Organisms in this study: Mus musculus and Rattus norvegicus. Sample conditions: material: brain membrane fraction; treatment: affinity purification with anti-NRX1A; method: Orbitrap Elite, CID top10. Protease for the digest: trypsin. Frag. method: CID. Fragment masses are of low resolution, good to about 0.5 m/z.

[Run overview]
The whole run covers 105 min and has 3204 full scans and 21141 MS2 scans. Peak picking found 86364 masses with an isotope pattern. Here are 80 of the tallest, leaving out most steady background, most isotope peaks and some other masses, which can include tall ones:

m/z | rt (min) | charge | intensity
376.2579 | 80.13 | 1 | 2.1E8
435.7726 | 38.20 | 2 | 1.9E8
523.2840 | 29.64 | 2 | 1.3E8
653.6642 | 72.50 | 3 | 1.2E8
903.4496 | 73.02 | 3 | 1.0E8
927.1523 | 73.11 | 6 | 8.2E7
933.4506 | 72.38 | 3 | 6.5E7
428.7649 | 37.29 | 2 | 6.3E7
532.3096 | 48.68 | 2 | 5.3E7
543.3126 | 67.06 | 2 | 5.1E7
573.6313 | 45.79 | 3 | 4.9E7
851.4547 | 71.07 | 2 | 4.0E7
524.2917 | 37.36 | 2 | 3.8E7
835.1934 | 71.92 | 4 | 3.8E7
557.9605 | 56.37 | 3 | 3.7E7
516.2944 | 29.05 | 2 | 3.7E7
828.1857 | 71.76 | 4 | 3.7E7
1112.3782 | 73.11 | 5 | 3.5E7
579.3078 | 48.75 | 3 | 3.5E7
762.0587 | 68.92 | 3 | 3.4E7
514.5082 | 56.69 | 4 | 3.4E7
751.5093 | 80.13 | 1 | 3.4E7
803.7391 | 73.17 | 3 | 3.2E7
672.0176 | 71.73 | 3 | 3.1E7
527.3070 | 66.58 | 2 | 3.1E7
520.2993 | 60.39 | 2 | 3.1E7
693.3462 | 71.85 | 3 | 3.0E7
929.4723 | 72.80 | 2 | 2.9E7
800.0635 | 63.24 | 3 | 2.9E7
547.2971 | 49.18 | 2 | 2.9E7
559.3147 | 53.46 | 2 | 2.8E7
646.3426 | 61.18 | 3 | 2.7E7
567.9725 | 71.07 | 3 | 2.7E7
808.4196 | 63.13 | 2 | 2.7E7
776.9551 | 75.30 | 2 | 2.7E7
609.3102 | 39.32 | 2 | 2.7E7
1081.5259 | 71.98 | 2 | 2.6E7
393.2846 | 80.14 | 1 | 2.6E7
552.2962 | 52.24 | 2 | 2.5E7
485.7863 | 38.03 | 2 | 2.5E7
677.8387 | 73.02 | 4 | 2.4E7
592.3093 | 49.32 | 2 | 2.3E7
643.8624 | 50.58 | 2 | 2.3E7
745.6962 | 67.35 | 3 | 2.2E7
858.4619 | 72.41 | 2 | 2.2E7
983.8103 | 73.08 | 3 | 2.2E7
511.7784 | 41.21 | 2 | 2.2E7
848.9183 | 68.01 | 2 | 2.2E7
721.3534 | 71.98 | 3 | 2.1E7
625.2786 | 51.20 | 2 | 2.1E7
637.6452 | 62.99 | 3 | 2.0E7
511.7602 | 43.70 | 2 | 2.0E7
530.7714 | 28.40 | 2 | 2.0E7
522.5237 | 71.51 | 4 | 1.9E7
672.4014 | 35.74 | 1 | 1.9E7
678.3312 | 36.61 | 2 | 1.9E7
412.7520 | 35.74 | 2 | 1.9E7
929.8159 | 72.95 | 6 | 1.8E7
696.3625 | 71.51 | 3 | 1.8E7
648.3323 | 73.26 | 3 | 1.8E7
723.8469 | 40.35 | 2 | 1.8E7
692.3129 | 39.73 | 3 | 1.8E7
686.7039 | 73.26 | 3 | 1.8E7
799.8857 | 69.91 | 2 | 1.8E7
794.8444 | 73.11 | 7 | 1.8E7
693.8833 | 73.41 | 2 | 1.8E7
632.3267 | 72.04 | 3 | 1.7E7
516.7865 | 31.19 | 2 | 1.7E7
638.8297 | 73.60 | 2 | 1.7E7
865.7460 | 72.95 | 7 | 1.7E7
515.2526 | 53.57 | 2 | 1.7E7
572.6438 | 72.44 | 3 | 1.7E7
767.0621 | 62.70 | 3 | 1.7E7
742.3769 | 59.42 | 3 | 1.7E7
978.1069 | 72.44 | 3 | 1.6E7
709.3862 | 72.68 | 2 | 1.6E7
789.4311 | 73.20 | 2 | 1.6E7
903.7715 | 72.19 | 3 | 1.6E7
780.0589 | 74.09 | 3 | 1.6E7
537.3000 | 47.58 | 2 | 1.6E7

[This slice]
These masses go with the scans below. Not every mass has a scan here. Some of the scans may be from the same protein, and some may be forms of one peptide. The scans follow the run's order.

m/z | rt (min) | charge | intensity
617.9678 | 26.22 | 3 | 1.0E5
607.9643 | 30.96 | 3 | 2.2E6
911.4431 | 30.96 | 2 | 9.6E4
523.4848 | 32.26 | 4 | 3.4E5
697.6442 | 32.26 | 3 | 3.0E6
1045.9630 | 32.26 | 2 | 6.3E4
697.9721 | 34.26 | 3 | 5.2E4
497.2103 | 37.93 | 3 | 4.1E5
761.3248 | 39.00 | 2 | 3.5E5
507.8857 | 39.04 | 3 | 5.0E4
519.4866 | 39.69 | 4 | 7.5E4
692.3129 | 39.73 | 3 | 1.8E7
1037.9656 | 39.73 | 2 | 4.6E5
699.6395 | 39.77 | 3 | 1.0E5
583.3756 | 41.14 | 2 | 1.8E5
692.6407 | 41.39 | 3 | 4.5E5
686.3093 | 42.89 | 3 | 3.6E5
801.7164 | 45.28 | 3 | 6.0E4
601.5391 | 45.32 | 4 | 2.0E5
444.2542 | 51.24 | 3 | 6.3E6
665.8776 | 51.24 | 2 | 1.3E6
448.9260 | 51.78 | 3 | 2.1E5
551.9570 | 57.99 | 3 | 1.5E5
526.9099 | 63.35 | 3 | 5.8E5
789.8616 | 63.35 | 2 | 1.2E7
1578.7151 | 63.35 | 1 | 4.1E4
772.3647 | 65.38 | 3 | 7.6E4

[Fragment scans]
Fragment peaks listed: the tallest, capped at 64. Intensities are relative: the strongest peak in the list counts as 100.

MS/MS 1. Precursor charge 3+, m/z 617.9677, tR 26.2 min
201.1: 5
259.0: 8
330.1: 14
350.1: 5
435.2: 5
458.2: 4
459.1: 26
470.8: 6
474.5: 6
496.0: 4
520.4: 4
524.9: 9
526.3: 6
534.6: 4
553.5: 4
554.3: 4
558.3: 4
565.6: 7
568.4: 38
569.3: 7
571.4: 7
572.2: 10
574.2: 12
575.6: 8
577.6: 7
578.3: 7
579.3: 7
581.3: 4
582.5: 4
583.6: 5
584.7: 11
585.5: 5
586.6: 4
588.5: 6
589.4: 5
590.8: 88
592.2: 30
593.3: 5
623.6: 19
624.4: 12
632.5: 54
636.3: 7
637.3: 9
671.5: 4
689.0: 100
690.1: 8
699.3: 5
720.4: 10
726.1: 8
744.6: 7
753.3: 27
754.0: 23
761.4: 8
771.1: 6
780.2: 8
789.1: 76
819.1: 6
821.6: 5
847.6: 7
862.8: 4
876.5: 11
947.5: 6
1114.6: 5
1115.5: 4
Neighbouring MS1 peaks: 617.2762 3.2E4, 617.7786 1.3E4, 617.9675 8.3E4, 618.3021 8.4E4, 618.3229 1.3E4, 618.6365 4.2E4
Candidate sequences:
  QM(+15.99)AEIQSTAGVKPSC(+71.04)SK, 70%
Protein: Neurexin-1 (Nrxn1, Q9CS84), if the peptide is right
Ions assigned:
201.1: 5 <unknown>
259.0: 8 <b2-NH3>
330.1: 14 <b3-NH3>
350.1: 5 <unknown>
435.2: 5 <unknown>
458.2: 4 <b4-H2O>
459.1: 26 <b4-NH3>
470.8: 6 <unknown>
474.5: 6 <y9++>
496.0: 4 <unknown>
520.4: 4 <unknown>
524.9: 9 <y10++>
526.3: 6 <unknown>
534.6: 4 <unknown>
553.5: 4 <unknown>
554.3: 4 <unknown>
558.3: 4 <unknown>
565.6: 7 <unknown>
568.4: 38 <y11++>
569.3: 7 <unknown>
571.4: 7 <unknown>
572.2: 10 <b5-NH3>
574.2: 12 <y5-H2O>
575.6: 8 <y16+++>
577.6: 7 <unknown>
578.3: 7 <unknown>
579.3: 7 <unknown>
581.3: 4 <unknown>
582.5: 4 <unknown>
583.6: 5 <unknown>
584.7: 11 <unknown>
585.5: 5 <unknown>
586.6: 4 <unknown>
588.5: 6 <unknown>
589.4: 5 <unknown>
590.8: 88 <unknown>
592.2: 30 <y5>
593.3: 5 <y5 isotope>
623.6: 19 <y12-H2O++>
624.4: 12 <unknown>
632.5: 54 <y12++>
636.3: 7 <unknown>
637.3: 9 <unknown>
671.5: 4 <unknown>
689.0: 100 <y13++>
690.1: 8 <unknown>
699.3: 5 <b6-H2O>
720.4: 10 <y6>
726.1: 8 <unknown>
744.6: 7 <unknown>
753.3: 27 <y14++>
754.0: 23 <unknown>
761.4: 8 <unknown>
771.1: 6 <unknown>
780.2: 8 <y15-H2O++>
789.1: 76 <y15++>
819.1: 6 <unknown>
821.6: 5 <unknown>
847.6: 7 <unknown>
862.8: 4 <unknown>
876.5: 11 <y8>
947.5: 6 <y9>
1114.6: 5 <unknown>
1115.5: 4 <unknown>

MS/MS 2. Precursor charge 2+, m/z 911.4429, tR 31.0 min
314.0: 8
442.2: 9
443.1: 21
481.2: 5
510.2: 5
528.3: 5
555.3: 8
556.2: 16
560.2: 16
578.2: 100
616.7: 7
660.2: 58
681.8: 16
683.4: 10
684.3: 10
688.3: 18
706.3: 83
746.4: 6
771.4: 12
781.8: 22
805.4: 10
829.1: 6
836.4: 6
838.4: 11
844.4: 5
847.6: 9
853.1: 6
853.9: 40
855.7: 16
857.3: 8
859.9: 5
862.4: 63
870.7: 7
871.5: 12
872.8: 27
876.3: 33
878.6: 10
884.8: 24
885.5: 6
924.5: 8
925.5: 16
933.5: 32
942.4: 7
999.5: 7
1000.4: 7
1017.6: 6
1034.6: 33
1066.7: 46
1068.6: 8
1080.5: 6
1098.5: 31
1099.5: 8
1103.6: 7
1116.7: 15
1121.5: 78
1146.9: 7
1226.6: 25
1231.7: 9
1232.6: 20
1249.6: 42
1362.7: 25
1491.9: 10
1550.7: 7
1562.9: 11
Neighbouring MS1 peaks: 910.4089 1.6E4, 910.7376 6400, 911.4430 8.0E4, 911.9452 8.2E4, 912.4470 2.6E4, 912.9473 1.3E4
Candidate sequences:
  QMAEIQSTAGVKPSC(+57.02)SK, 99%
Protein: Neurexin-1 (Nrxn1, Q9CS84)
Ions assigned:
314.0: 8 <b3-NH3>
442.2: 9 <b4-H2O>
443.1: 21 <b4-NH3>
481.2: 5 <y4>
510.2: 5 <unknown>
528.3: 5 <unknown>
555.3: 8 <b5-H2O>
556.2: 16 <b5-NH3>
560.2: 16 <y5-H2O>
578.2: 100 <y5>
616.7: 7 <unknown>
660.2: 58 <unknown>
681.8: 16 <y13++>
683.4: 10 <b6-H2O>
684.3: 10 <unknown>
688.3: 18 <y6-H2O>
706.3: 83 <y6>
746.4: 6 <y14++>
771.4: 12 <b7-NH3>
781.8: 22 <y15++>
805.4: 10 <y7>
829.1: 6 <unknown>
836.4: 6 <unknown>
838.4: 11 <b16++ or y16-H2O++>
844.4: 5 <y8-H2O>
847.6: 9 <y16++>
853.1: 6 <unknown>
853.9: 40 <unknown>
855.7: 16 <unknown>
857.3: 8 <unknown>
859.9: 5 <unknown>
862.4: 63 <y8>
870.7: 7 <unknown>
871.5: 12 <b8-H2O>
872.8: 27 <unknown>
876.3: 33 <unknown>
878.6: 10 <unknown>
884.8: 24 <unknown>
885.5: 6 <unknown>
924.5: 8 <unknown>
925.5: 16 <unknown>
933.5: 32 <y9>
942.4: 7 <b9-H2O>
999.5: 7 <b10-H2O>
1000.4: 7 <unknown>
1017.6: 6 <unknown>
1034.6: 33 <y10>
1066.7: 46 <unknown>
1068.6: 8 <unknown>
1080.5: 6 <unknown>
1098.5: 31 <b11-H2O>
1099.5: 8 <unknown>
1103.6: 7 <y11-H2O>
1116.7: 15 <unknown>
1121.5: 78 <y11>
1146.9: 7 <unknown>
1226.6: 25 <b12-H2O>
1231.7: 9 <y12-H2O>
1232.6: 20 <y12-NH3>
1249.6: 42 <y12>
1362.7: 25 <y13>
1491.9: 10 <y14>
1550.7: 7 <unknown>
1562.9: 11 <y15>

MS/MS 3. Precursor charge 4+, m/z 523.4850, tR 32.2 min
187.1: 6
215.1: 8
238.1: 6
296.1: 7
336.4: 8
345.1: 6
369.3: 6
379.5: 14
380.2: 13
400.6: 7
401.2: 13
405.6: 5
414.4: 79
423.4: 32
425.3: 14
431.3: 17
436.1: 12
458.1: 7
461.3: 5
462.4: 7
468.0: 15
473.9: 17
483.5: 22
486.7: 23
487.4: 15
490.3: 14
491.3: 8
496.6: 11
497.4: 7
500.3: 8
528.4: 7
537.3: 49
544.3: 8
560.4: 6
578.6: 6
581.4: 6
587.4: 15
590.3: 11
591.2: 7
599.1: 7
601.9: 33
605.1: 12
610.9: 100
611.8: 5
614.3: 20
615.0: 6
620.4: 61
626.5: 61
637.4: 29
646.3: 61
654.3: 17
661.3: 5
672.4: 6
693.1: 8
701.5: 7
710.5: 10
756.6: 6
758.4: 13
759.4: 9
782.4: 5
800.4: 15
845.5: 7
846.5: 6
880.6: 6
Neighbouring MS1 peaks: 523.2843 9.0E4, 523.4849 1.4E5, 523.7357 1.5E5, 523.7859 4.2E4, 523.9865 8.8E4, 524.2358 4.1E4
Candidate sequences:
  LTVDDQQAM(+15.99)TGQMAGDHTR, 98%
Protein: Neurexin-1 (Nrxn1, Q9CS84)
Ions assigned:
187.1: 6 <a2>
215.1: 8 <b2>
238.1: 6 <unknown>
296.1: 7 <b3-H2O>
336.4: 8 <unknown>
345.1: 6 <unknown>
369.3: 6 <unknown>
379.5: 14 <unknown>
380.2: 13 <unknown>
400.6: 7 <unknown>
401.2: 13 <unknown>
405.6: 5 <unknown>
414.4: 79 <unknown>
423.4: 32 <unknown>
425.3: 14 <unknown>
431.3: 17 <y12+++>
436.1: 12 <unknown>
458.1: 7 <unknown>
461.3: 5 <unknown>
462.4: 7 <unknown>
468.0: 15 <unknown>
473.9: 17 <unknown>
483.5: 22 <unknown>
486.7: 23 <y9++>
487.4: 15 <unknown>
490.3: 14 <unknown>
491.3: 8 <unknown>
496.6: 11 <unknown>
497.4: 7 <unknown>
500.3: 8 <unknown>
528.4: 7 <unknown>
537.3: 49 <y10++>
544.3: 8 <b5>
560.4: 6 <b10++>
578.6: 6 <unknown>
581.4: 6 <unknown>
587.4: 15 <unknown>
590.3: 11 <unknown>
591.2: 7 <unknown>
599.1: 7 <unknown>
601.9: 33 <y11-H2O++>
605.1: 12 <unknown>
610.9: 100 <y11++>
611.8: 5 <unknown>
614.3: 20 <unknown>
615.0: 6 <unknown>
620.4: 61 <unknown>
626.5: 61 <y17+++>
637.4: 29 <y12-H2O++>
646.3: 61 <y12++>
654.3: 17 <b6-H2O or y18-H2O+++>
661.3: 5 <unknown>
672.4: 6 <b6>
693.1: 8 <unknown>
701.5: 7 <unknown>
710.5: 10 <y13++>
756.6: 6 <unknown>
758.4: 13 <unknown>
759.4: 9 <unknown>
782.4: 5 <unknown>
800.4: 15 <b7>
845.5: 7 <unknown>
846.5: 6 <unknown>
880.6: 6 <unknown>

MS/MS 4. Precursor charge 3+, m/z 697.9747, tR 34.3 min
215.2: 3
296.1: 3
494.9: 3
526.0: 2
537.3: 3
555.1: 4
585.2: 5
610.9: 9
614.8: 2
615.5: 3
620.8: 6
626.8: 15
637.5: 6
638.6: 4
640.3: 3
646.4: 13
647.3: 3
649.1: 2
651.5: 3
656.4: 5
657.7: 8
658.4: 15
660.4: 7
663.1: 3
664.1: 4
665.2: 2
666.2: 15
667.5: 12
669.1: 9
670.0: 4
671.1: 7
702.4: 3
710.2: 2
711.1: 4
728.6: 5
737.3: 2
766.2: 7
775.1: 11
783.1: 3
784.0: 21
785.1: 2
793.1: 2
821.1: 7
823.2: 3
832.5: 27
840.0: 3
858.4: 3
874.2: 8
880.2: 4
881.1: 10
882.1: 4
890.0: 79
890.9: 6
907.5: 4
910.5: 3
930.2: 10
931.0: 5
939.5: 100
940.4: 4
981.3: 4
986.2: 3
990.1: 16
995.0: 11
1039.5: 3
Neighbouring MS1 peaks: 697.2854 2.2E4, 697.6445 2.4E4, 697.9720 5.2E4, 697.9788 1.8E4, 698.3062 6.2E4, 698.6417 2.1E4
Candidate sequences:
  LTVDDQ(+0.98)QAM(+15.99)TGQMAGDHTR, 40%
  LTVDDQQ(+0.98)AM(+15.99)TGQMAGDHTR, 35%
  LTVDDQQ(+0.98)AMTGQM(+15.99)AGDHTR, 20%
Localization is not certain.
Protein: Neurexin-1 (Nrxn1, Q9CS84)
Ions assigned, assuming the first:
215.2: 3 <b2>
296.1: 3 <unknown>
494.9: 3 <unknown>
526.0: 2 <unknown>
537.3: 3 <y10++>
555.1: 4 <unknown>
585.2: 5 <y5>
610.9: 9 <y11++>
614.8: 2 <unknown>
615.5: 3 <unknown>
620.8: 6 <unknown>
626.8: 15 <y17+++>
637.5: 6 <unknown>
638.6: 4 <unknown>
640.3: 3 <unknown>
646.4: 13 <y12++>
647.3: 3 <unknown>
649.1: 2 <unknown>
651.5: 3 <unknown>
656.4: 5 <unknown>
657.7: 8 <unknown>
658.4: 15 <unknown>
660.4: 7 <unknown>
663.1: 3 <unknown>
664.1: 4 <unknown>
665.2: 2 <unknown>
666.2: 15 <unknown>
667.5: 12 <unknown>
669.1: 9 <unknown>
670.0: 4 <unknown>
671.1: 7 <unknown>
702.4: 3 <unknown>
710.2: 2 <unknown>
711.1: 4 <unknown>
728.6: 5 <unknown>
737.3: 2 <unknown>
766.2: 7 <unknown>
775.1: 11 <y14++>
783.1: 3 <unknown>
784.0: 21 <unknown>
785.1: 2 <unknown>
793.1: 2 <unknown>
821.1: 7 <unknown>
823.2: 3 <unknown>
832.5: 27 <y15++>
840.0: 3 <unknown>
858.4: 3 <unknown>
874.2: 8 <unknown>
880.2: 4 <unknown>
881.1: 10 <y16-H2O++>
882.1: 4 <unknown>
890.0: 79 <y16++>
890.9: 6 <unknown>
907.5: 4 <unknown>
910.5: 3 <unknown>
930.2: 10 <unknown>
931.0: 5 <unknown>
939.5: 100 <y17++>
940.4: 4 <unknown>
981.3: 4 <unknown>
986.2: 3 <unknown>
990.1: 16 <y18++>
995.0: 11 <unknown>
1039.5: 3 <unknown>

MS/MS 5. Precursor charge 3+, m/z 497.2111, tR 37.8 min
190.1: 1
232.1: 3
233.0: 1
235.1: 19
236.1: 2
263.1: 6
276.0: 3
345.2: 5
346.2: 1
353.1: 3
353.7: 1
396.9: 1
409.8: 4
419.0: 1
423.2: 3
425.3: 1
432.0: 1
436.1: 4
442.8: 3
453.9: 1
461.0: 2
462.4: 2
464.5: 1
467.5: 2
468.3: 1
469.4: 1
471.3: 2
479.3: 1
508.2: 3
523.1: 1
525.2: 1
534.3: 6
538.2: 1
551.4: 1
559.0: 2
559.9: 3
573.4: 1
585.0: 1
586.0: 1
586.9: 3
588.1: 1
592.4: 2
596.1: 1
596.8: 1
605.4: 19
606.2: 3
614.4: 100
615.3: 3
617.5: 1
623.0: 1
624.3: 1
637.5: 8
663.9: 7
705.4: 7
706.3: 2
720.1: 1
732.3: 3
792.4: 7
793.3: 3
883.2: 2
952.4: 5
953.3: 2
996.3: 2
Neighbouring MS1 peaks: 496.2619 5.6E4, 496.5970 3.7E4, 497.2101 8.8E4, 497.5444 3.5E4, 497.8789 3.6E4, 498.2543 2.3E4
Candidate sequences:
  YVC(+57.02)DC(+57.02)SGT(-18.01)GYLGR, 80%
  YVC(+57.02)DC(+57.02)S(-18.01)GTGYLGR, 5%
Localization is not certain.
Protein: Neurexin-1 (Nrxn1, Q9CS84)
Ions assigned, assuming the first:
190.1: 1 <unknown>
232.1: 3 <y2>
233.0: 1 <unknown>
235.1: 19 <a2>
236.1: 2 <unknown>
263.1: 6 <b2>
276.0: 3 <unknown>
345.2: 5 <y3>
346.2: 1 <unknown>
353.1: 3 <y7++>
353.7: 1 <unknown>
396.9: 1 <unknown>
409.8: 4 <unknown>
419.0: 1 <unknown>
423.2: 3 <b3>
425.3: 1 <unknown>
432.0: 1 <unknown>
436.1: 4 <unknown>
442.8: 3 <unknown>
453.9: 1 <unknown>
461.0: 2 <unknown>
462.4: 2 <unknown>
464.5: 1 <unknown>
467.5: 2 <unknown>
468.3: 1 <unknown>
469.4: 1 <unknown>
471.3: 2 <unknown>
479.3: 1 <unknown>
508.2: 3 <y4>
523.1: 1 <unknown>
525.2: 1 <unknown>
534.3: 6 <y10++>
538.2: 1 <unknown>
551.4: 1 <unknown>
559.0: 2 <unknown>
559.9: 3 <unknown>
573.4: 1 <unknown>
585.0: 1 <unknown>
586.0: 1 <unknown>
586.9: 3 <unknown>
588.1: 1 <unknown>
592.4: 2 <unknown>
596.1: 1 <unknown>
596.8: 1 <unknown>
605.4: 19 <y11-H2O++>
606.2: 3 <unknown>
614.4: 100 <y11++>
615.3: 3 <unknown>
617.5: 1 <unknown>
623.0: 1 <unknown>
624.3: 1 <unknown>
637.5: 8 <unknown>
663.9: 7 <y12++>
705.4: 7 <y7>
706.3: 2 <y7 isotope>
720.1: 1 <unknown>
732.3: 3 <unknown>
792.4: 7 <y8>
793.3: 3 <y8 isotope>
883.2: 2 <unknown>
952.4: 5 <y9>
953.3: 2 <y9 isotope>
996.3: 2 <unknown>

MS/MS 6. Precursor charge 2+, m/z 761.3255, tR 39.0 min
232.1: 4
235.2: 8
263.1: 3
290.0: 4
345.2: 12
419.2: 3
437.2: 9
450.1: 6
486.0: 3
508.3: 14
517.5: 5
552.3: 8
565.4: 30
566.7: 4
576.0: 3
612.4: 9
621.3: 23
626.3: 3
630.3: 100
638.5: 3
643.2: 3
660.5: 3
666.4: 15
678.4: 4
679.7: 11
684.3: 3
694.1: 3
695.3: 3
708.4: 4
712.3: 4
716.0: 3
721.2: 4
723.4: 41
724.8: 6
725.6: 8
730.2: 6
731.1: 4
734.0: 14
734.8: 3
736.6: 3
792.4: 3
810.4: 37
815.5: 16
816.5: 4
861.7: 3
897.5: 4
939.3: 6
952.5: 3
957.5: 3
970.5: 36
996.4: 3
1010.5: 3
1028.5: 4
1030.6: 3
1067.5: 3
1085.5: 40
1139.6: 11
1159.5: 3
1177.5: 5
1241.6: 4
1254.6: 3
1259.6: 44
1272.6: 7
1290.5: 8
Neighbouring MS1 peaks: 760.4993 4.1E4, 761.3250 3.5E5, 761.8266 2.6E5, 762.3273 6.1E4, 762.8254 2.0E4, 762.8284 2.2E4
Candidate sequences:
  YVC(+71.04)DC(+57.02)SGTGYLGR, 90%
Protein: Neurexin-1 (Nrxn1, Q9CS84)
Ions assigned:
232.1: 4 <y2>
235.2: 8 <a2>
263.1: 3 <b2>
290.0: 4 <unknown>
345.2: 12 <y3>
419.2: 3 <b3-H2O>
437.2: 9 <b3>
450.1: 6 <unknown>
486.0: 3 <unknown>
508.3: 14 <y4>
517.5: 5 <unknown>
552.3: 8 <b4>
565.4: 30 <y5>
566.7: 4 <unknown>
576.0: 3 <unknown>
612.4: 9 <unknown>
621.3: 23 <y11-H2O++>
626.3: 3 <unknown>
630.3: 100 <y11++>
638.5: 3 <unknown>
643.2: 3 <unknown>
660.5: 3 <unknown>
666.4: 15 <y6>
678.4: 4 <unknown>
679.7: 11 <y12++>
684.3: 3 <a5>
694.1: 3 <unknown>
695.3: 3 <unknown>
708.4: 4 <unknown>
712.3: 4 <b5>
716.0: 3 <unknown>
721.2: 4 <unknown>
723.4: 41 <y7>
724.8: 6 <unknown>
725.6: 8 <unknown>
730.2: 6 <unknown>
731.1: 4 <unknown>
734.0: 14 <unknown>
734.8: 3 <unknown>
736.6: 3 <unknown>
792.4: 3 <y8-H2O>
810.4: 37 <y8>
815.5: 16 <unknown>
816.5: 4 <unknown>
861.7: 3 <unknown>
897.5: 4 <unknown>
939.3: 6 <b8-H2O>
952.5: 3 <y9-H2O>
957.5: 3 <b8>
970.5: 36 <y9>
996.4: 3 <b9-H2O>
1010.5: 3 <unknown>
1028.5: 4 <unknown>
1030.6: 3 <unknown>
1067.5: 3 <y10-H2O>
1085.5: 40 <y10>
1139.6: 11 <unknown>
1159.5: 3 <b10-H2O>
1177.5: 5 <b10>
1241.6: 4 <y11-H2O>
1254.6: 3 <unknown>
1259.6: 44 <y11>
1272.6: 7 <b11-H2O>
1290.5: 8 <b11>

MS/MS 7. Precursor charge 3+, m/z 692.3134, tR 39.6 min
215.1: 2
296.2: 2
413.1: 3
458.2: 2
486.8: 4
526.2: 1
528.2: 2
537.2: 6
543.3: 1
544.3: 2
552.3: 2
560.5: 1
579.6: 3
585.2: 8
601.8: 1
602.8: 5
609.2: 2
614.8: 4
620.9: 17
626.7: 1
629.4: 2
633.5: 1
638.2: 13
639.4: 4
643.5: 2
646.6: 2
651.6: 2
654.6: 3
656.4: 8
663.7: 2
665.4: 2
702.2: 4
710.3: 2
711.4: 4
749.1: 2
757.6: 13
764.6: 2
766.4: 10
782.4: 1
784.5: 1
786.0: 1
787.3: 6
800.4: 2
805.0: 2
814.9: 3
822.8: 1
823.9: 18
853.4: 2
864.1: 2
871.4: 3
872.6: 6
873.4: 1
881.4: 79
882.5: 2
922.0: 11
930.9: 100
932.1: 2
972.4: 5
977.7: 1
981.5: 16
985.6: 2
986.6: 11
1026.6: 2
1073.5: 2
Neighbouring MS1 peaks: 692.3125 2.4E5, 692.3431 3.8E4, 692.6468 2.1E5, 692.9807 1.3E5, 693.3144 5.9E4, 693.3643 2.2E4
Relative to scan 3, the neutral mass is about 15.99 Da lighter. Recurring here: that scan's y9++ and y10++. Shifted by that mass, divided by the ion's charge: that scan's y11++ to 602.8, y13++ to 702.2, y17+++ to 620.9.
Candidate sequences:
  LTVDDQQAMTGQMAGDHTR, 99%
Protein: Neurexin-1 (Nrxn1, Q9CS84)
Ions assigned:
215.1: 2 <unknown>
296.2: 2 <b3-H2O>
413.1: 3 <y3>
458.2: 2 <unknown>
486.8: 4 <y9++>
526.2: 1 <unknown>
528.2: 2 <y4>
537.2: 6 <y10++>
543.3: 1 <unknown>
544.3: 2 <unknown>
552.3: 2 <unknown>
560.5: 1 <unknown>
579.6: 3 <unknown>
585.2: 8 <y5>
601.8: 1 <unknown>
602.8: 5 <y11++>
609.2: 2 <unknown>
614.8: 4 <unknown>
620.9: 17 <y17+++>
626.7: 1 <unknown>
629.4: 2 <unknown>
633.5: 1 <unknown>
638.2: 13 <y12++ or y6-H2O>
639.4: 4 <unknown>
643.5: 2 <unknown>
646.6: 2 <unknown>
651.6: 2 <unknown>
654.6: 3 <y18+++>
656.4: 8 <y6>
663.7: 2 <unknown>
665.4: 2 <unknown>
702.2: 4 <y13++>
710.3: 2 <unknown>
711.4: 4 <unknown>
749.1: 2 <unknown>
757.6: 13 <y14-H2O++ or y14-NH3++>
764.6: 2 <unknown>
766.4: 10 <y14++>
782.4: 1 <unknown>
784.5: 1 <unknown>
786.0: 1 <unknown>
787.3: 6 <y7>
800.4: 2 <unknown>
805.0: 2 <unknown>
814.9: 3 <y15-H2O++>
822.8: 1 <unknown>
823.9: 18 <y15++>
853.4: 2 <b8-H2O>
864.1: 2 <unknown>
871.4: 3 <b8>
872.6: 6 <unknown>
873.4: 1 <unknown>
881.4: 79 <y16++>
882.5: 2 <unknown>
922.0: 11 <y17-H2O++>
930.9: 100 <y17++>
932.1: 2 <unknown>
972.4: 5 <y9>
977.7: 1 <unknown>
981.5: 16 <y18++>
985.6: 2 <unknown>
986.6: 11 <unknown>
1026.6: 2 <unknown>
1073.5: 2 <y10>

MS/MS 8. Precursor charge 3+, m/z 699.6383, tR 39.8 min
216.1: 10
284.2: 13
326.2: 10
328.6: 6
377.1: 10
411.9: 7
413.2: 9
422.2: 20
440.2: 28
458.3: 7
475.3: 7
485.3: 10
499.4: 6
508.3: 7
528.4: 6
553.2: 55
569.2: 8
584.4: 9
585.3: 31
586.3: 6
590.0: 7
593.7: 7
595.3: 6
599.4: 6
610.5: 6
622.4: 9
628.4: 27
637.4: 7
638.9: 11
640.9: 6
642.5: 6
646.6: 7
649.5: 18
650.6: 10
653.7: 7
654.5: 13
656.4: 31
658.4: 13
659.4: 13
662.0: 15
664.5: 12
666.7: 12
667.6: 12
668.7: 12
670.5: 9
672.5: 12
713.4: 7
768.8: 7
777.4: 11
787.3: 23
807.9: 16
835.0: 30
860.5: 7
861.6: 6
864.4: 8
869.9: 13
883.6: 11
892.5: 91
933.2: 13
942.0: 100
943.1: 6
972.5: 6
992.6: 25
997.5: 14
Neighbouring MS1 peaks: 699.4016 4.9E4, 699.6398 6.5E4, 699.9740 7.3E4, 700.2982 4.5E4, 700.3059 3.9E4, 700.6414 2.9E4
Candidate sequences: unassigned

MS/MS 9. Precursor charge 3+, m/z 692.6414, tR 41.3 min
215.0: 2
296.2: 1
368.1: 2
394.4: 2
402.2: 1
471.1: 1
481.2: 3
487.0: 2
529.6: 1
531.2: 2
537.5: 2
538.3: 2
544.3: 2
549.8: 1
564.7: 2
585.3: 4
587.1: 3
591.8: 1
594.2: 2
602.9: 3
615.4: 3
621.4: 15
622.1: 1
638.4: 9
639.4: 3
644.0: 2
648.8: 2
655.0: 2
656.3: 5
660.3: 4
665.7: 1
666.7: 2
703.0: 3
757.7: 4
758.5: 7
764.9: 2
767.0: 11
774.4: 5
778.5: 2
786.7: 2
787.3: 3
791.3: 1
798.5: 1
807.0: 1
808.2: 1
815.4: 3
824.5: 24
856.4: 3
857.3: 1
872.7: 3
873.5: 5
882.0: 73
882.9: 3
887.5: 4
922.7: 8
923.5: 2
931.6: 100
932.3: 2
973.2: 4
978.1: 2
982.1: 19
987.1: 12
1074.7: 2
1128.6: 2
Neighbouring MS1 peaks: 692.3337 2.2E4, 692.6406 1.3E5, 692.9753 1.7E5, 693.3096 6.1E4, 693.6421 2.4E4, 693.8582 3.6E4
Candidate sequences:
  LTVDDQQAMTGQ(+0.98)MAGDHTR, 45%
  LTVDDQQ(+0.98)AMTGQMAGDHTR, 35%
  LTVDDQ(+0.98)QAMTGQMAGDHTR, 10%
Localization is not certain.
Protein: Neurexin-1 (Nrxn1, Q9CS84)
Ions assigned, assuming the first:
215.0: 2 <unknown>
296.2: 1 <unknown>
368.1: 2 <unknown>
394.4: 2 <unknown>
402.2: 1 <unknown>
471.1: 1 <unknown>
481.2: 3 <unknown>
487.0: 2 <unknown>
529.6: 1 <unknown>
531.2: 2 <unknown>
537.5: 2 <unknown>
538.3: 2 <unknown>
544.3: 2 <b5>
549.8: 1 <unknown>
564.7: 2 <unknown>
585.3: 4 <y5>
587.1: 3 <unknown>
591.8: 1 <unknown>
594.2: 2 <unknown>
602.9: 3 <unknown>
615.4: 3 <unknown>
621.4: 15 <y17+++>
622.1: 1 <unknown>
638.4: 9 <y6-H2O or y12++>
639.4: 3 <unknown>
644.0: 2 <unknown>
648.8: 2 <unknown>
655.0: 2 <unknown>
656.3: 5 <y6>
660.3: 4 <unknown>
665.7: 1 <unknown>
666.7: 2 <unknown>
703.0: 3 <y13++>
757.7: 4 <unknown>
758.5: 7 <unknown>
764.9: 2 <unknown>
767.0: 11 <y14++>
774.4: 5 <unknown>
778.5: 2 <unknown>
786.7: 2 <unknown>
787.3: 3 <y7>
791.3: 1 <unknown>
798.5: 1 <unknown>
807.0: 1 <unknown>
808.2: 1 <unknown>
815.4: 3 <y15-H2O++>
824.5: 24 <y15++>
856.4: 3 <unknown>
857.3: 1 <unknown>
872.7: 3 <unknown>
873.5: 5 <unknown>
882.0: 73 <y16++>
882.9: 3 <unknown>
887.5: 4 <unknown>
922.7: 8 <unknown>
923.5: 2 <unknown>
931.6: 100 <y17++>
932.3: 2 <unknown>
973.2: 4 <unknown>
978.1: 2 <unknown>
982.1: 19 <y18++>
987.1: 12 <unknown>
1074.7: 2 <unknown>
1128.6: 2 <unknown>

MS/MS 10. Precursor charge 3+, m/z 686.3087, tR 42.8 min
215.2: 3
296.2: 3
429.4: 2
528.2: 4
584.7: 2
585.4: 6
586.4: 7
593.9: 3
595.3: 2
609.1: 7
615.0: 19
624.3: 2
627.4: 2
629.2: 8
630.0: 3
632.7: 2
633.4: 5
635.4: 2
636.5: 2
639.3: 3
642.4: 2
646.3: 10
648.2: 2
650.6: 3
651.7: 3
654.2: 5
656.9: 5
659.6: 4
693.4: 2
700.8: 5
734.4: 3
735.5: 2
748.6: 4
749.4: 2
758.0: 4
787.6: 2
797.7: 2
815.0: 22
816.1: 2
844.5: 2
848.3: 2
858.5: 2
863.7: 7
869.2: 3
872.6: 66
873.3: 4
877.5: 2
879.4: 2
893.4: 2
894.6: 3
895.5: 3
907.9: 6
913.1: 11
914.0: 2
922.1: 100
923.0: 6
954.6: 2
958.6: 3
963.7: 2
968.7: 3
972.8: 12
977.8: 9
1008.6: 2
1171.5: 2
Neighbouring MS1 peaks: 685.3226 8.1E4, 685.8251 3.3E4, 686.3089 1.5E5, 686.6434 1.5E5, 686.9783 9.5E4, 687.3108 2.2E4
Against scan 7, the neutral mass is about 18.01 Da lighter. Shared peaks include scan 7's y5 and y7. Shifted by that mass, divided by the ion's charge: that scan's y11++ to 593.9, y15++ to 815.0, y16++ to 872.6, y17++ to 922.1, y17+++ to 615.0.
Candidate sequences:
  LTVDDQQAMT(-18.01)GQMAGDHTR, 65%
  LTVDDQQAMTGQMAGDHT(-18.01)R, 5%
  LTVDDQQAMTGQMAGD(-18.01)HTR, 5%
Localization is not certain.
Protein: Neurexin-1 (Nrxn1, Q9CS84), if the peptide is right
Ions assigned, assuming the first:
215.2: 3 <b2>
296.2: 3 <b3-H2O>
429.4: 2 <unknown>
528.2: 4 <unknown>
584.7: 2 <unknown>
585.4: 6 <y5>
586.4: 7 <unknown>
593.9: 3 <y11++>
595.3: 2 <unknown>
609.1: 7 <unknown>
615.0: 19 <y17+++>
624.3: 2 <unknown>
627.4: 2 <unknown>
629.2: 8 <unknown>
630.0: 3 <unknown>
632.7: 2 <unknown>
633.4: 5 <unknown>
635.4: 2 <unknown>
636.5: 2 <unknown>
639.3: 3 <unknown>
642.4: 2 <unknown>
646.3: 10 <unknown>
648.2: 2 <unknown>
650.6: 3 <unknown>
651.7: 3 <unknown>
654.2: 5 <unknown>
656.9: 5 <unknown>
659.6: 4 <unknown>
693.4: 2 <unknown>
700.8: 5 <unknown>
734.4: 3 <unknown>
735.5: 2 <unknown>
748.6: 4 <unknown>
749.4: 2 <unknown>
758.0: 4 <unknown>
787.6: 2 <y7>
797.7: 2 <unknown>
815.0: 22 <y15++>
816.1: 2 <unknown>
844.5: 2 <unknown>
848.3: 2 <unknown>
858.5: 2 <unknown>
863.7: 7 <unknown>
869.2: 3 <unknown>
872.6: 66 <y16++>
873.3: 4 <unknown>
877.5: 2 <unknown>
879.4: 2 <unknown>
893.4: 2 <unknown>
894.6: 3 <unknown>
895.5: 3 <unknown>
907.9: 6 <unknown>
913.1: 11 <y17-H2O++>
914.0: 2 <unknown>
922.1: 100 <y17++>
923.0: 6 <unknown>
954.6: 2 <y9-H2O>
958.6: 3 <unknown>
963.7: 2 <unknown>
968.7: 3 <unknown>
972.8: 12 <y18++>
977.8: 9 <unknown>
1008.6: 2 <unknown>
1171.5: 2 <unknown>

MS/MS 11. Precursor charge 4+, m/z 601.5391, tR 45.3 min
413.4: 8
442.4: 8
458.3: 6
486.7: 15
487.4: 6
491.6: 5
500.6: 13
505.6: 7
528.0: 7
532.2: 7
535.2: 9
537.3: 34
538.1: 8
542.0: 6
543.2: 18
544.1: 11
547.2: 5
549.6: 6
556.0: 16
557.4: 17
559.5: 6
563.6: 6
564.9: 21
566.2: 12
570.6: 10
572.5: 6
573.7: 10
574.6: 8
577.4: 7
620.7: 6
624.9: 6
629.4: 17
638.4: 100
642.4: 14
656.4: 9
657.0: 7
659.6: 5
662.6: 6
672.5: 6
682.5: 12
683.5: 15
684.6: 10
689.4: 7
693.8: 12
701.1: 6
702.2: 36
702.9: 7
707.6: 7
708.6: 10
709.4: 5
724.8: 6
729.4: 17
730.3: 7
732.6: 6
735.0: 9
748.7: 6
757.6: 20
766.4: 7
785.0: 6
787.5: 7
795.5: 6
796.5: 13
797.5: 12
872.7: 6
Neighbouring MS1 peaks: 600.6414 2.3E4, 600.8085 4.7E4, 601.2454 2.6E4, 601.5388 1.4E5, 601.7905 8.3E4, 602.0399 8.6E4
Relative to scan 7, the neutral mass is about 328.21 Da heavier. Recurring here: scan 7's y6, y9++, y10++ and y13++.
Candidate sequences:
  SLKLTVDDQQAMTGQMAGDHTR, 99%
Protein: Neurexin-1 (Nrxn1, Q9CS84)
Ions assigned:
413.4: 8 <unknown>
442.4: 8 <b4>
458.3: 6 <unknown>
486.7: 15 <y9++>
487.4: 6 <unknown>
491.6: 5 <unknown>
500.6: 13 <unknown>
505.6: 7 <unknown>
528.0: 7 <unknown>
532.2: 7 <unknown>
535.2: 9 <unknown>
537.3: 34 <y10++>
538.1: 8 <unknown>
542.0: 6 <unknown>
543.2: 18 <b5>
544.1: 11 <unknown>
547.2: 5 <unknown>
549.6: 6 <unknown>
556.0: 16 <unknown>
557.4: 17 <unknown>
559.5: 6 <unknown>
563.6: 6 <unknown>
564.9: 21 <b10++>
566.2: 12 <unknown>
570.6: 10 <unknown>
572.5: 6 <unknown>
573.7: 10 <unknown>
574.6: 8 <unknown>
577.4: 7 <unknown>
620.7: 6 <unknown>
624.9: 6 <unknown>
629.4: 17 <unknown>
638.4: 100 <y12++>
642.4: 14 <b6>
656.4: 9 <y6>
657.0: 7 <unknown>
659.6: 5 <unknown>
662.6: 6 <unknown>
672.5: 6 <unknown>
682.5: 12 <unknown>
683.5: 15 <unknown>
684.6: 10 <unknown>
689.4: 7 <unknown>
693.8: 12 <unknown>
701.1: 6 <unknown>
702.2: 36 <y13++>
702.9: 7 <unknown>
707.6: 7 <unknown>
708.6: 10 <unknown>
709.4: 5 <unknown>
724.8: 6 <unknown>
729.4: 17 <unknown>
730.3: 7 <unknown>
732.6: 6 <unknown>
735.0: 9 <unknown>
748.7: 6 <unknown>
757.6: 20 <b7 or y14-H2O++>
766.4: 7 <unknown>
785.0: 6 <unknown>
787.5: 7 <unknown>
795.5: 6 <unknown>
796.5: 13 <unknown>
797.5: 12 <unknown>
872.7: 6 <unknown>

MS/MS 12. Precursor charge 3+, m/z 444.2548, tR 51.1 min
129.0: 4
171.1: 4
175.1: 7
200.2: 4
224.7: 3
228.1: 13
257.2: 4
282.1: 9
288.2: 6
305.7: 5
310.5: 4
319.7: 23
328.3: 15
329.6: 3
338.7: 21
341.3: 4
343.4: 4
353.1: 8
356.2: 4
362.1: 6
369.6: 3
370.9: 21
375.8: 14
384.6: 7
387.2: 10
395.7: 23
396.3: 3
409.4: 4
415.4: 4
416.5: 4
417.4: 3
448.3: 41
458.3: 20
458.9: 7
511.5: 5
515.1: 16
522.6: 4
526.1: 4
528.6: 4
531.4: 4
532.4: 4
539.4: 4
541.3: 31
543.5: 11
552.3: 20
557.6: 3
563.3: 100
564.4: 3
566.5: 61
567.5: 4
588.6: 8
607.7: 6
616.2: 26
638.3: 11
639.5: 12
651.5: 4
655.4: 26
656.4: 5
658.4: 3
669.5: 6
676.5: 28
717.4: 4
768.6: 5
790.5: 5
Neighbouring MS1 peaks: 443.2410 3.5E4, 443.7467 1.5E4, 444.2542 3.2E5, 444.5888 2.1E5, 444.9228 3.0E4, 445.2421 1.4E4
Candidate sequences:
  VKLTVNLDC(+57.02)IR, 99%
Protein: Neurexin-1 (Nrxn1, Q9CS84)
Ions assigned:
129.0: 4 <unknown>
171.1: 4 <unknown>
175.1: 7 <y1>
200.2: 4 <a2>
224.7: 3 <unknown>
228.1: 13 <b2>
257.2: 4 <unknown>
282.1: 9 <y4++>
288.2: 6 <y2>
305.7: 5 <unknown>
310.5: 4 <unknown>
319.7: 23 <b6-NH3++ or b6-H2O++>
328.3: 15 <b6++>
329.6: 3 <unknown>
338.7: 21 <y5++>
341.3: 4 <b3>
343.4: 4 <unknown>
353.1: 8 <unknown>
356.2: 4 <unknown>
362.1: 6 <unknown>
369.6: 3 <unknown>
370.9: 21 <unknown>
375.8: 14 <b7-H2O++>
384.6: 7 <unknown>
387.2: 10 <y6-NH3++ or y6-H2O++>
395.7: 23 <y6++>
396.3: 3 <unknown>
409.4: 4 <unknown>
415.4: 4 <unknown>
416.5: 4 <unknown>
417.4: 3 <unknown>
448.3: 41 <y3>
458.3: 20 <unknown>
458.9: 7 <unknown>
511.5: 5 <unknown>
515.1: 16 <unknown>
522.6: 4 <unknown>
526.1: 4 <unknown>
528.6: 4 <unknown>
531.4: 4 <unknown>
532.4: 4 <unknown>
539.4: 4 <unknown>
541.3: 31 <b5>
543.5: 11 <y9-H2O++>
552.3: 20 <y9++>
557.6: 3 <unknown>
563.3: 100 <y4>
564.4: 3 <y4 isotope>
566.5: 61 <unknown>
567.5: 4 <unknown>
588.6: 8 <unknown>
607.7: 6 <unknown>
616.2: 26 <y10++>
638.3: 11 <unknown>
639.5: 12 <unknown>
651.5: 4 <unknown>
655.4: 26 <b6>
656.4: 5 <b6 isotope>
658.4: 3 <unknown>
669.5: 6 <unknown>
676.5: 28 <y5>
717.4: 4 <unknown>
768.6: 5 <b7>
790.5: 5 <y6>

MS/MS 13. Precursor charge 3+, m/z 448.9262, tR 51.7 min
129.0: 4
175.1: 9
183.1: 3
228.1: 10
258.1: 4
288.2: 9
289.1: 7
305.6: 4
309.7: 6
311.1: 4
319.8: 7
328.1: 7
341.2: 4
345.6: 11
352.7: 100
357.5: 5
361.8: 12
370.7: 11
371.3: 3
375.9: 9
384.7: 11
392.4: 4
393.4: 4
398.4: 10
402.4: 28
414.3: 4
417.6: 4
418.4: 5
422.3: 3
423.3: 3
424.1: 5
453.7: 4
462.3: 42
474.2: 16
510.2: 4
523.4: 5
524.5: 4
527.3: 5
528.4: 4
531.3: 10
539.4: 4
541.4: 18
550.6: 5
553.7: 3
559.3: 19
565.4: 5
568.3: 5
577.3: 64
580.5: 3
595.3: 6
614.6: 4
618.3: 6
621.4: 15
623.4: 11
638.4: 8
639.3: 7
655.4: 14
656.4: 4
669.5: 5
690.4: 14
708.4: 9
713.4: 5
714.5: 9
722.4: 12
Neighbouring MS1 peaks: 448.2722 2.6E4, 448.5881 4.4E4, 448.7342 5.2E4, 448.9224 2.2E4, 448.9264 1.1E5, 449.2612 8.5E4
Compared with scan 12, the neutral mass is about 14.01 Da heavier. Recurring here: scan 12's b2, b3, b5, b6, y1 and y2. Shifted by that mass, divided by the ion's charge: that scan's y3 to 462.3, y4 to 577.3, y5 to 690.4, y5++ to 345.6, y10++ to 623.4.
Candidate sequences:
  VKLTVNLDC(+71.04)IR, 90%
Protein: Neurexin-1 (Nrxn1, Q9CS84)
Ions assigned:
129.0: 4 <unknown>
175.1: 9 <y1>
183.1: 3 <unknown>
228.1: 10 <b2>
258.1: 4 <unknown>
288.2: 9 <y2>
289.1: 7 <unknown>
305.6: 4 <unknown>
309.7: 6 <unknown>
311.1: 4 <unknown>
319.8: 7 <unknown>
328.1: 7 <unknown>
341.2: 4 <b3>
345.6: 11 <y5++>
352.7: 100 <unknown>
357.5: 5 <unknown>
361.8: 12 <unknown>
370.7: 11 <unknown>
371.3: 3 <unknown>
375.9: 9 <b7-H2O++>
384.7: 11 <b7++>
392.4: 4 <unknown>
393.4: 4 <unknown>
398.4: 10 <unknown>
402.4: 28 <unknown>
414.3: 4 <unknown>
417.6: 4 <unknown>
418.4: 5 <unknown>
422.3: 3 <unknown>
423.3: 3 <unknown>
424.1: 5 <unknown>
453.7: 4 <unknown>
462.3: 42 <y3>
474.2: 16 <unknown>
510.2: 4 <unknown>
523.4: 5 <b5-H2O>
524.5: 4 <unknown>
527.3: 5 <unknown>
528.4: 4 <unknown>
531.3: 10 <unknown>
539.4: 4 <unknown>
541.4: 18 <b5>
550.6: 5 <unknown>
553.7: 3 <unknown>
559.3: 19 <y9++ or y4-H2O>
565.4: 5 <unknown>
568.3: 5 <unknown>
577.3: 64 <y4>
580.5: 3 <unknown>
595.3: 6 <unknown>
614.6: 4 <unknown>
618.3: 6 <unknown>
621.4: 15 <unknown>
623.4: 11 <y10++>
638.4: 8 <b6-NH3>
639.3: 7 <unknown>
655.4: 14 <b6>
656.4: 4 <b6 isotope>
669.5: 5 <unknown>
690.4: 14 <y5>
708.4: 9 <unknown>
713.4: 5 <unknown>
714.5: 9 <unknown>
722.4: 12 <unknown>

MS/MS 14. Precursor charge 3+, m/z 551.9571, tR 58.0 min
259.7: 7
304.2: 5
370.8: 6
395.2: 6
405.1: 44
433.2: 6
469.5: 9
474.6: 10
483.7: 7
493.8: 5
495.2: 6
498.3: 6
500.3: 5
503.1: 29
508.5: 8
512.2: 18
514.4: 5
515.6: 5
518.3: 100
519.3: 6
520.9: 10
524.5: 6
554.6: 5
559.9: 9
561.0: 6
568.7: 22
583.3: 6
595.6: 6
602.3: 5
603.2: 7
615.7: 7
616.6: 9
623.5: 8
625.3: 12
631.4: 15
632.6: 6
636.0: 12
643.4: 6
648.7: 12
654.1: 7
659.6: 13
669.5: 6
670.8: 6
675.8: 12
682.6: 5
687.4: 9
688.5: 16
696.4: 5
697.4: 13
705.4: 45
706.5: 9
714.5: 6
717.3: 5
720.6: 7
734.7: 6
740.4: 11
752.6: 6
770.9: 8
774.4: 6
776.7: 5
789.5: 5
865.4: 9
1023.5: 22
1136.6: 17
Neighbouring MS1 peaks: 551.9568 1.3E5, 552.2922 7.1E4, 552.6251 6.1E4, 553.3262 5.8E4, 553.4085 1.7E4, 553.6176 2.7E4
Candidate sequences:
  LEFHNIE(-18.01)TGIITER, 65%
  LE(-18.01)FHNIETGIITER, 15%
Localization is not certain.
Protein: Neurexin-1 (Nrxn1, Q9CS84), if the peptide is right
Ions assigned, assuming the first:
259.7: 7 <y4++>
304.2: 5 <y2>
370.8: 6 <unknown>
395.2: 6 <y7++>
405.1: 44 <y3>
433.2: 6 <b7++>
469.5: 9 <unknown>
474.6: 10 <unknown>
483.7: 7 <b8++>
493.8: 5 <unknown>
495.2: 6 <unknown>
498.3: 6 <unknown>
500.3: 5 <y4-H2O>
503.1: 29 <unknown>
508.5: 8 <unknown>
512.2: 18 <b9++>
514.4: 5 <unknown>
515.6: 5 <unknown>
518.3: 100 <y4>
519.3: 6 <y4 isotope>
520.9: 10 <unknown>
524.5: 6 <unknown>
554.6: 5 <unknown>
559.9: 9 <b10-H2O++>
561.0: 6 <unknown>
568.7: 22 <b10++>
583.3: 6 <unknown>
595.6: 6 <unknown>
602.3: 5 <unknown>
603.2: 7 <unknown>
615.7: 7 <unknown>
616.6: 9 <b11-H2O++>
623.5: 8 <unknown>
625.3: 12 <b11++>
631.4: 15 <y5>
632.6: 6 <y5 isotope>
636.0: 12 <unknown>
643.4: 6 <unknown>
648.7: 12 <unknown>
654.1: 7 <unknown>
659.6: 13 <unknown>
669.5: 6 <unknown>
670.8: 6 <unknown>
675.8: 12 <b12++>
682.6: 5 <unknown>
687.4: 9 <unknown>
688.5: 16 <y6>
696.4: 5 <unknown>
697.4: 13 <y12-H2O++>
705.4: 45 <unknown>
706.5: 9 <unknown>
714.5: 6 <unknown>
717.3: 5 <unknown>
720.6: 7 <unknown>
734.7: 6 <unknown>
740.4: 11 <b13++>
752.6: 6 <unknown>
770.9: 8 <y13++>
774.4: 6 <unknown>
776.7: 5 <unknown>
789.5: 5 <y7>
865.4: 9 <b7>
1023.5: 22 <b9>
1136.6: 17 <b10>

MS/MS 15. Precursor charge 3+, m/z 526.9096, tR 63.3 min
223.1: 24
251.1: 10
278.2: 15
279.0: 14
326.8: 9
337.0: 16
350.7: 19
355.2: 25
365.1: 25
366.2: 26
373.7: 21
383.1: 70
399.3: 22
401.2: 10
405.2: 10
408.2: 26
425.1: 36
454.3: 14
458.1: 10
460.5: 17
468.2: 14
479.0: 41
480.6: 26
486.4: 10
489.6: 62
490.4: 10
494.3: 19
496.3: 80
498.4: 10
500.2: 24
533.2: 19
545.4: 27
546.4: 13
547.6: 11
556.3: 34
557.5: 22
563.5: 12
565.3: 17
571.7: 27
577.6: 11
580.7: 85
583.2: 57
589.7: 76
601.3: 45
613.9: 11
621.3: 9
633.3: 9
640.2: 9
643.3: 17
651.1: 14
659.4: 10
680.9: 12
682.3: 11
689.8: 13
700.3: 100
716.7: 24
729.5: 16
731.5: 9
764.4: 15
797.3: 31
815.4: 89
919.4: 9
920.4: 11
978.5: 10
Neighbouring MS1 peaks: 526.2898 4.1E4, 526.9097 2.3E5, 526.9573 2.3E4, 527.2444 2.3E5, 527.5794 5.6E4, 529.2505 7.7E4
Candidate sequences:
  EATVLSYDGSMFMK, 99%
Protein: Neurexin-1 (Nrxn1, Q9CS84)
Ions assigned:
223.1: 24 <unknown>
251.1: 10 <unknown>
278.2: 15 <y2>
279.0: 14 <unknown>
326.8: 9 <unknown>
337.0: 16 <unknown>
350.7: 19 <y6++>
355.2: 25 <unknown>
365.1: 25 <unknown>
366.2: 26 <unknown>
373.7: 21 <unknown>
383.1: 70 <b7++ or b4-H2O>
399.3: 22 <unknown>
401.2: 10 <b4>
405.2: 10 <unknown>
408.2: 26 <y7++ or y3-NH3>
425.1: 36 <y3>
454.3: 14 <unknown>
458.1: 10 <unknown>
460.5: 17 <unknown>
468.2: 14 <unknown>
479.0: 41 <unknown>
480.6: 26 <unknown>
486.4: 10 <unknown>
489.6: 62 <y8++>
490.4: 10 <unknown>
494.3: 19 <unknown>
496.3: 80 <b5-H2O>
498.4: 10 <unknown>
500.2: 24 <unknown>
533.2: 19 <y9++>
545.4: 27 <unknown>
546.4: 13 <unknown>
547.6: 11 <unknown>
556.3: 34 <y4>
557.5: 22 <unknown>
563.5: 12 <unknown>
565.3: 17 <unknown>
571.7: 27 <unknown>
577.6: 11 <unknown>
580.7: 85 <unknown>
583.2: 57 <unknown>
589.7: 76 <y10++>
601.3: 45 <b6>
613.9: 11 <unknown>
621.3: 9 <unknown>
633.3: 9 <unknown>
640.2: 9 <unknown>
643.3: 17 <y5>
651.1: 14 <unknown>
659.4: 10 <unknown>
680.9: 12 <unknown>
682.3: 11 <y6-H2O>
689.8: 13 <y12++>
700.3: 100 <y6>
716.7: 24 <unknown>
729.5: 16 <unknown>
731.5: 9 <unknown>
764.4: 15 <b7>
797.3: 31 <unknown>
815.4: 89 <y7>
919.4: 9 <unknown>
920.4: 11 <unknown>
978.5: 10 <y8>

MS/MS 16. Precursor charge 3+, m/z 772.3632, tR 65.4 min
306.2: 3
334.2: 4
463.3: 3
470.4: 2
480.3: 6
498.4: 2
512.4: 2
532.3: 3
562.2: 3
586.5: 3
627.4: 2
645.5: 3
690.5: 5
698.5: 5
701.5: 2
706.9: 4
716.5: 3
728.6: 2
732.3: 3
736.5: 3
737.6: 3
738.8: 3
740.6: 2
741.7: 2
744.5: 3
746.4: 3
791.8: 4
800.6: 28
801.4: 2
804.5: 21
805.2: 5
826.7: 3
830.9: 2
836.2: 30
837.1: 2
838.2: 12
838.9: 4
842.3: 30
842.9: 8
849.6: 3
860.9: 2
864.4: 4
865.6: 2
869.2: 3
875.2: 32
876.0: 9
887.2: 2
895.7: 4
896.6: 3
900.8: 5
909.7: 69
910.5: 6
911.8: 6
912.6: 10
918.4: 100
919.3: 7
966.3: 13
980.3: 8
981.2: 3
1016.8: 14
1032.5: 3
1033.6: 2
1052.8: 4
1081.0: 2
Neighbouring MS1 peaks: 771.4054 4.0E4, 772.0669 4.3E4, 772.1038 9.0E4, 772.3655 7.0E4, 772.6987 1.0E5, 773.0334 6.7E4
Candidate sequences:
  GPETLFAGYNLND(-18.01)NEWHTVR, 15%
  GPETLFAGYNLNDNE(-18.01)WHTVR, 15%
Localization is not certain.
Protein: Neurexin-1 (Nrxn1, Q9CS84), if the peptide is right
Ions assigned, assuming the first:
306.2: 3 <unknown>
334.2: 4 <unknown>
463.3: 3 <unknown>
470.4: 2 <unknown>
480.3: 6 <b5-H2O>
498.4: 2 <b5>
512.4: 2 <y4>
532.3: 3 <unknown>
562.2: 3 <unknown>
586.5: 3 <unknown>
627.4: 2 <b6-H2O>
645.5: 3 <b6>
690.5: 5 <unknown>
698.5: 5 <unknown>
701.5: 2 <unknown>
706.9: 4 <unknown>
716.5: 3 <b7>
728.6: 2 <unknown>
732.3: 3 <unknown>
736.5: 3 <unknown>
737.6: 3 <unknown>
738.8: 3 <unknown>
740.6: 2 <unknown>
741.7: 2 <unknown>
744.5: 3 <unknown>
746.4: 3 <unknown>
791.8: 4 <unknown>
800.6: 28 <y13++ or b15-H2O++>
801.4: 2 <unknown>
804.5: 21 <unknown>
805.2: 5 <unknown>
826.7: 3 <unknown>
830.9: 2 <unknown>
836.2: 30 <y14++>
837.1: 2 <unknown>
838.2: 12 <unknown>
838.9: 4 <unknown>
842.3: 30 <unknown>
842.9: 8 <unknown>
849.6: 3 <unknown>
860.9: 2 <unknown>
864.4: 4 <unknown>
865.6: 2 <unknown>
869.2: 3 <unknown>
875.2: 32 <unknown>
876.0: 9 <unknown>
887.2: 2 <unknown>
895.7: 4 <unknown>
896.6: 3 <unknown>
900.8: 5 <unknown>
909.7: 69 <y15++>
910.5: 6 <unknown>
911.8: 6 <unknown>
912.6: 10 <unknown>
918.4: 100 <b9-H2O>
919.3: 7 <b9-H2O isotope>
966.3: 13 <y16++>
980.3: 8 <unknown>
981.2: 3 <unknown>
1016.8: 14 <y17++>
1032.5: 3 <unknown>
1033.6: 2 <unknown>
1052.8: 4 <unknown>
1081.0: 2 <y18++>

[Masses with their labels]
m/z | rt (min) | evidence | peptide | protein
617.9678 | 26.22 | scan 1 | QM(+15.99)AEIQSTAGVKPSC(+71.04)SK (uncertain) | Nrxn1, if the peptide is right
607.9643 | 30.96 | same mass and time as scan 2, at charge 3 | QMAEIQSTAGVKPSC(+57.02)SK | Nrxn1
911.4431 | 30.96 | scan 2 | QMAEIQSTAGVKPSC(+57.02)SK | Nrxn1
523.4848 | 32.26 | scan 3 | LTVDDQQAM(+15.99)TGQMAGDHTR | Nrxn1
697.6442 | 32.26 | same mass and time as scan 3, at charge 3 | LTVDDQQAM(+15.99)TGQMAGDHTR | Nrxn1
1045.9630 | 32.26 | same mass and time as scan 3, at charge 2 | LTVDDQQAM(+15.99)TGQMAGDHTR | Nrxn1
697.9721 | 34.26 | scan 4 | LTVDDQ(+0.98)QAM(+15.99)TGQMAGDHTR (site uncertain) | Nrxn1
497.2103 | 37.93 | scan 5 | YVC(+57.02)DC(+57.02)SGT(-18.01)GYLGR (site uncertain) | Nrxn1
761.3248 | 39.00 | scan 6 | YVC(+71.04)DC(+57.02)SGTGYLGR | Nrxn1
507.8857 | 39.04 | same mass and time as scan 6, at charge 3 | YVC(+71.04)DC(+57.02)SGTGYLGR | Nrxn1
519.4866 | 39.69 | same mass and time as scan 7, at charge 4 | LTVDDQQAMTGQMAGDHTR | Nrxn1
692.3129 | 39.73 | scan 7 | LTVDDQQAMTGQMAGDHTR | Nrxn1
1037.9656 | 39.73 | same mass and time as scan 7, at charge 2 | LTVDDQQAMTGQMAGDHTR | Nrxn1
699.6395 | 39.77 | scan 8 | unknown | -
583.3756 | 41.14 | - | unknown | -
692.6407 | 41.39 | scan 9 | LTVDDQQAMTGQ(+0.98)MAGDHTR (site uncertain) | Nrxn1
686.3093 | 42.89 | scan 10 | LTVDDQQAMT(-18.01)GQMAGDHTR (uncertain) | Nrxn1, if the peptide is right
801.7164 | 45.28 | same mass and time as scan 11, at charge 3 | SLKLTVDDQQAMTGQMAGDHTR | Nrxn1
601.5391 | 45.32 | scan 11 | SLKLTVDDQQAMTGQMAGDHTR | Nrxn1
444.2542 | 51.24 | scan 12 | VKLTVNLDC(+57.02)IR | Nrxn1
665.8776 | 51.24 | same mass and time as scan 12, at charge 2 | VKLTVNLDC(+57.02)IR | Nrxn1
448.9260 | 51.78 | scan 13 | VKLTVNLDC(+71.04)IR | Nrxn1
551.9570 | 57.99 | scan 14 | LEFHNIE(-18.01)TGIITER (uncertain) | Nrxn1, if the peptide is right
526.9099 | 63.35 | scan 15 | EATVLSYDGSMFMK | Nrxn1
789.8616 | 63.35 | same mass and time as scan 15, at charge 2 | EATVLSYDGSMFMK | Nrxn1
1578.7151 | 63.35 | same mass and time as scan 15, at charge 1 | EATVLSYDGSMFMK | Nrxn1
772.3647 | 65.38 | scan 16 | GPETLFAGYNLND(-18.01)NEWHTVR (only a guess) | Nrxn1, if the peptide is right

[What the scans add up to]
- Scans 2, 3, 4, 5, 6, 7, 9, 11, 12, 13 and 15: 6 peptides of Neurexin-1 (Nrxn1, Q9CS84). These scans cover residues 665-681, 705-717, 722-735, 783-793 and 827-848 of its 1514 residues. Scans 1, 10, 14 and 16 may belong here too.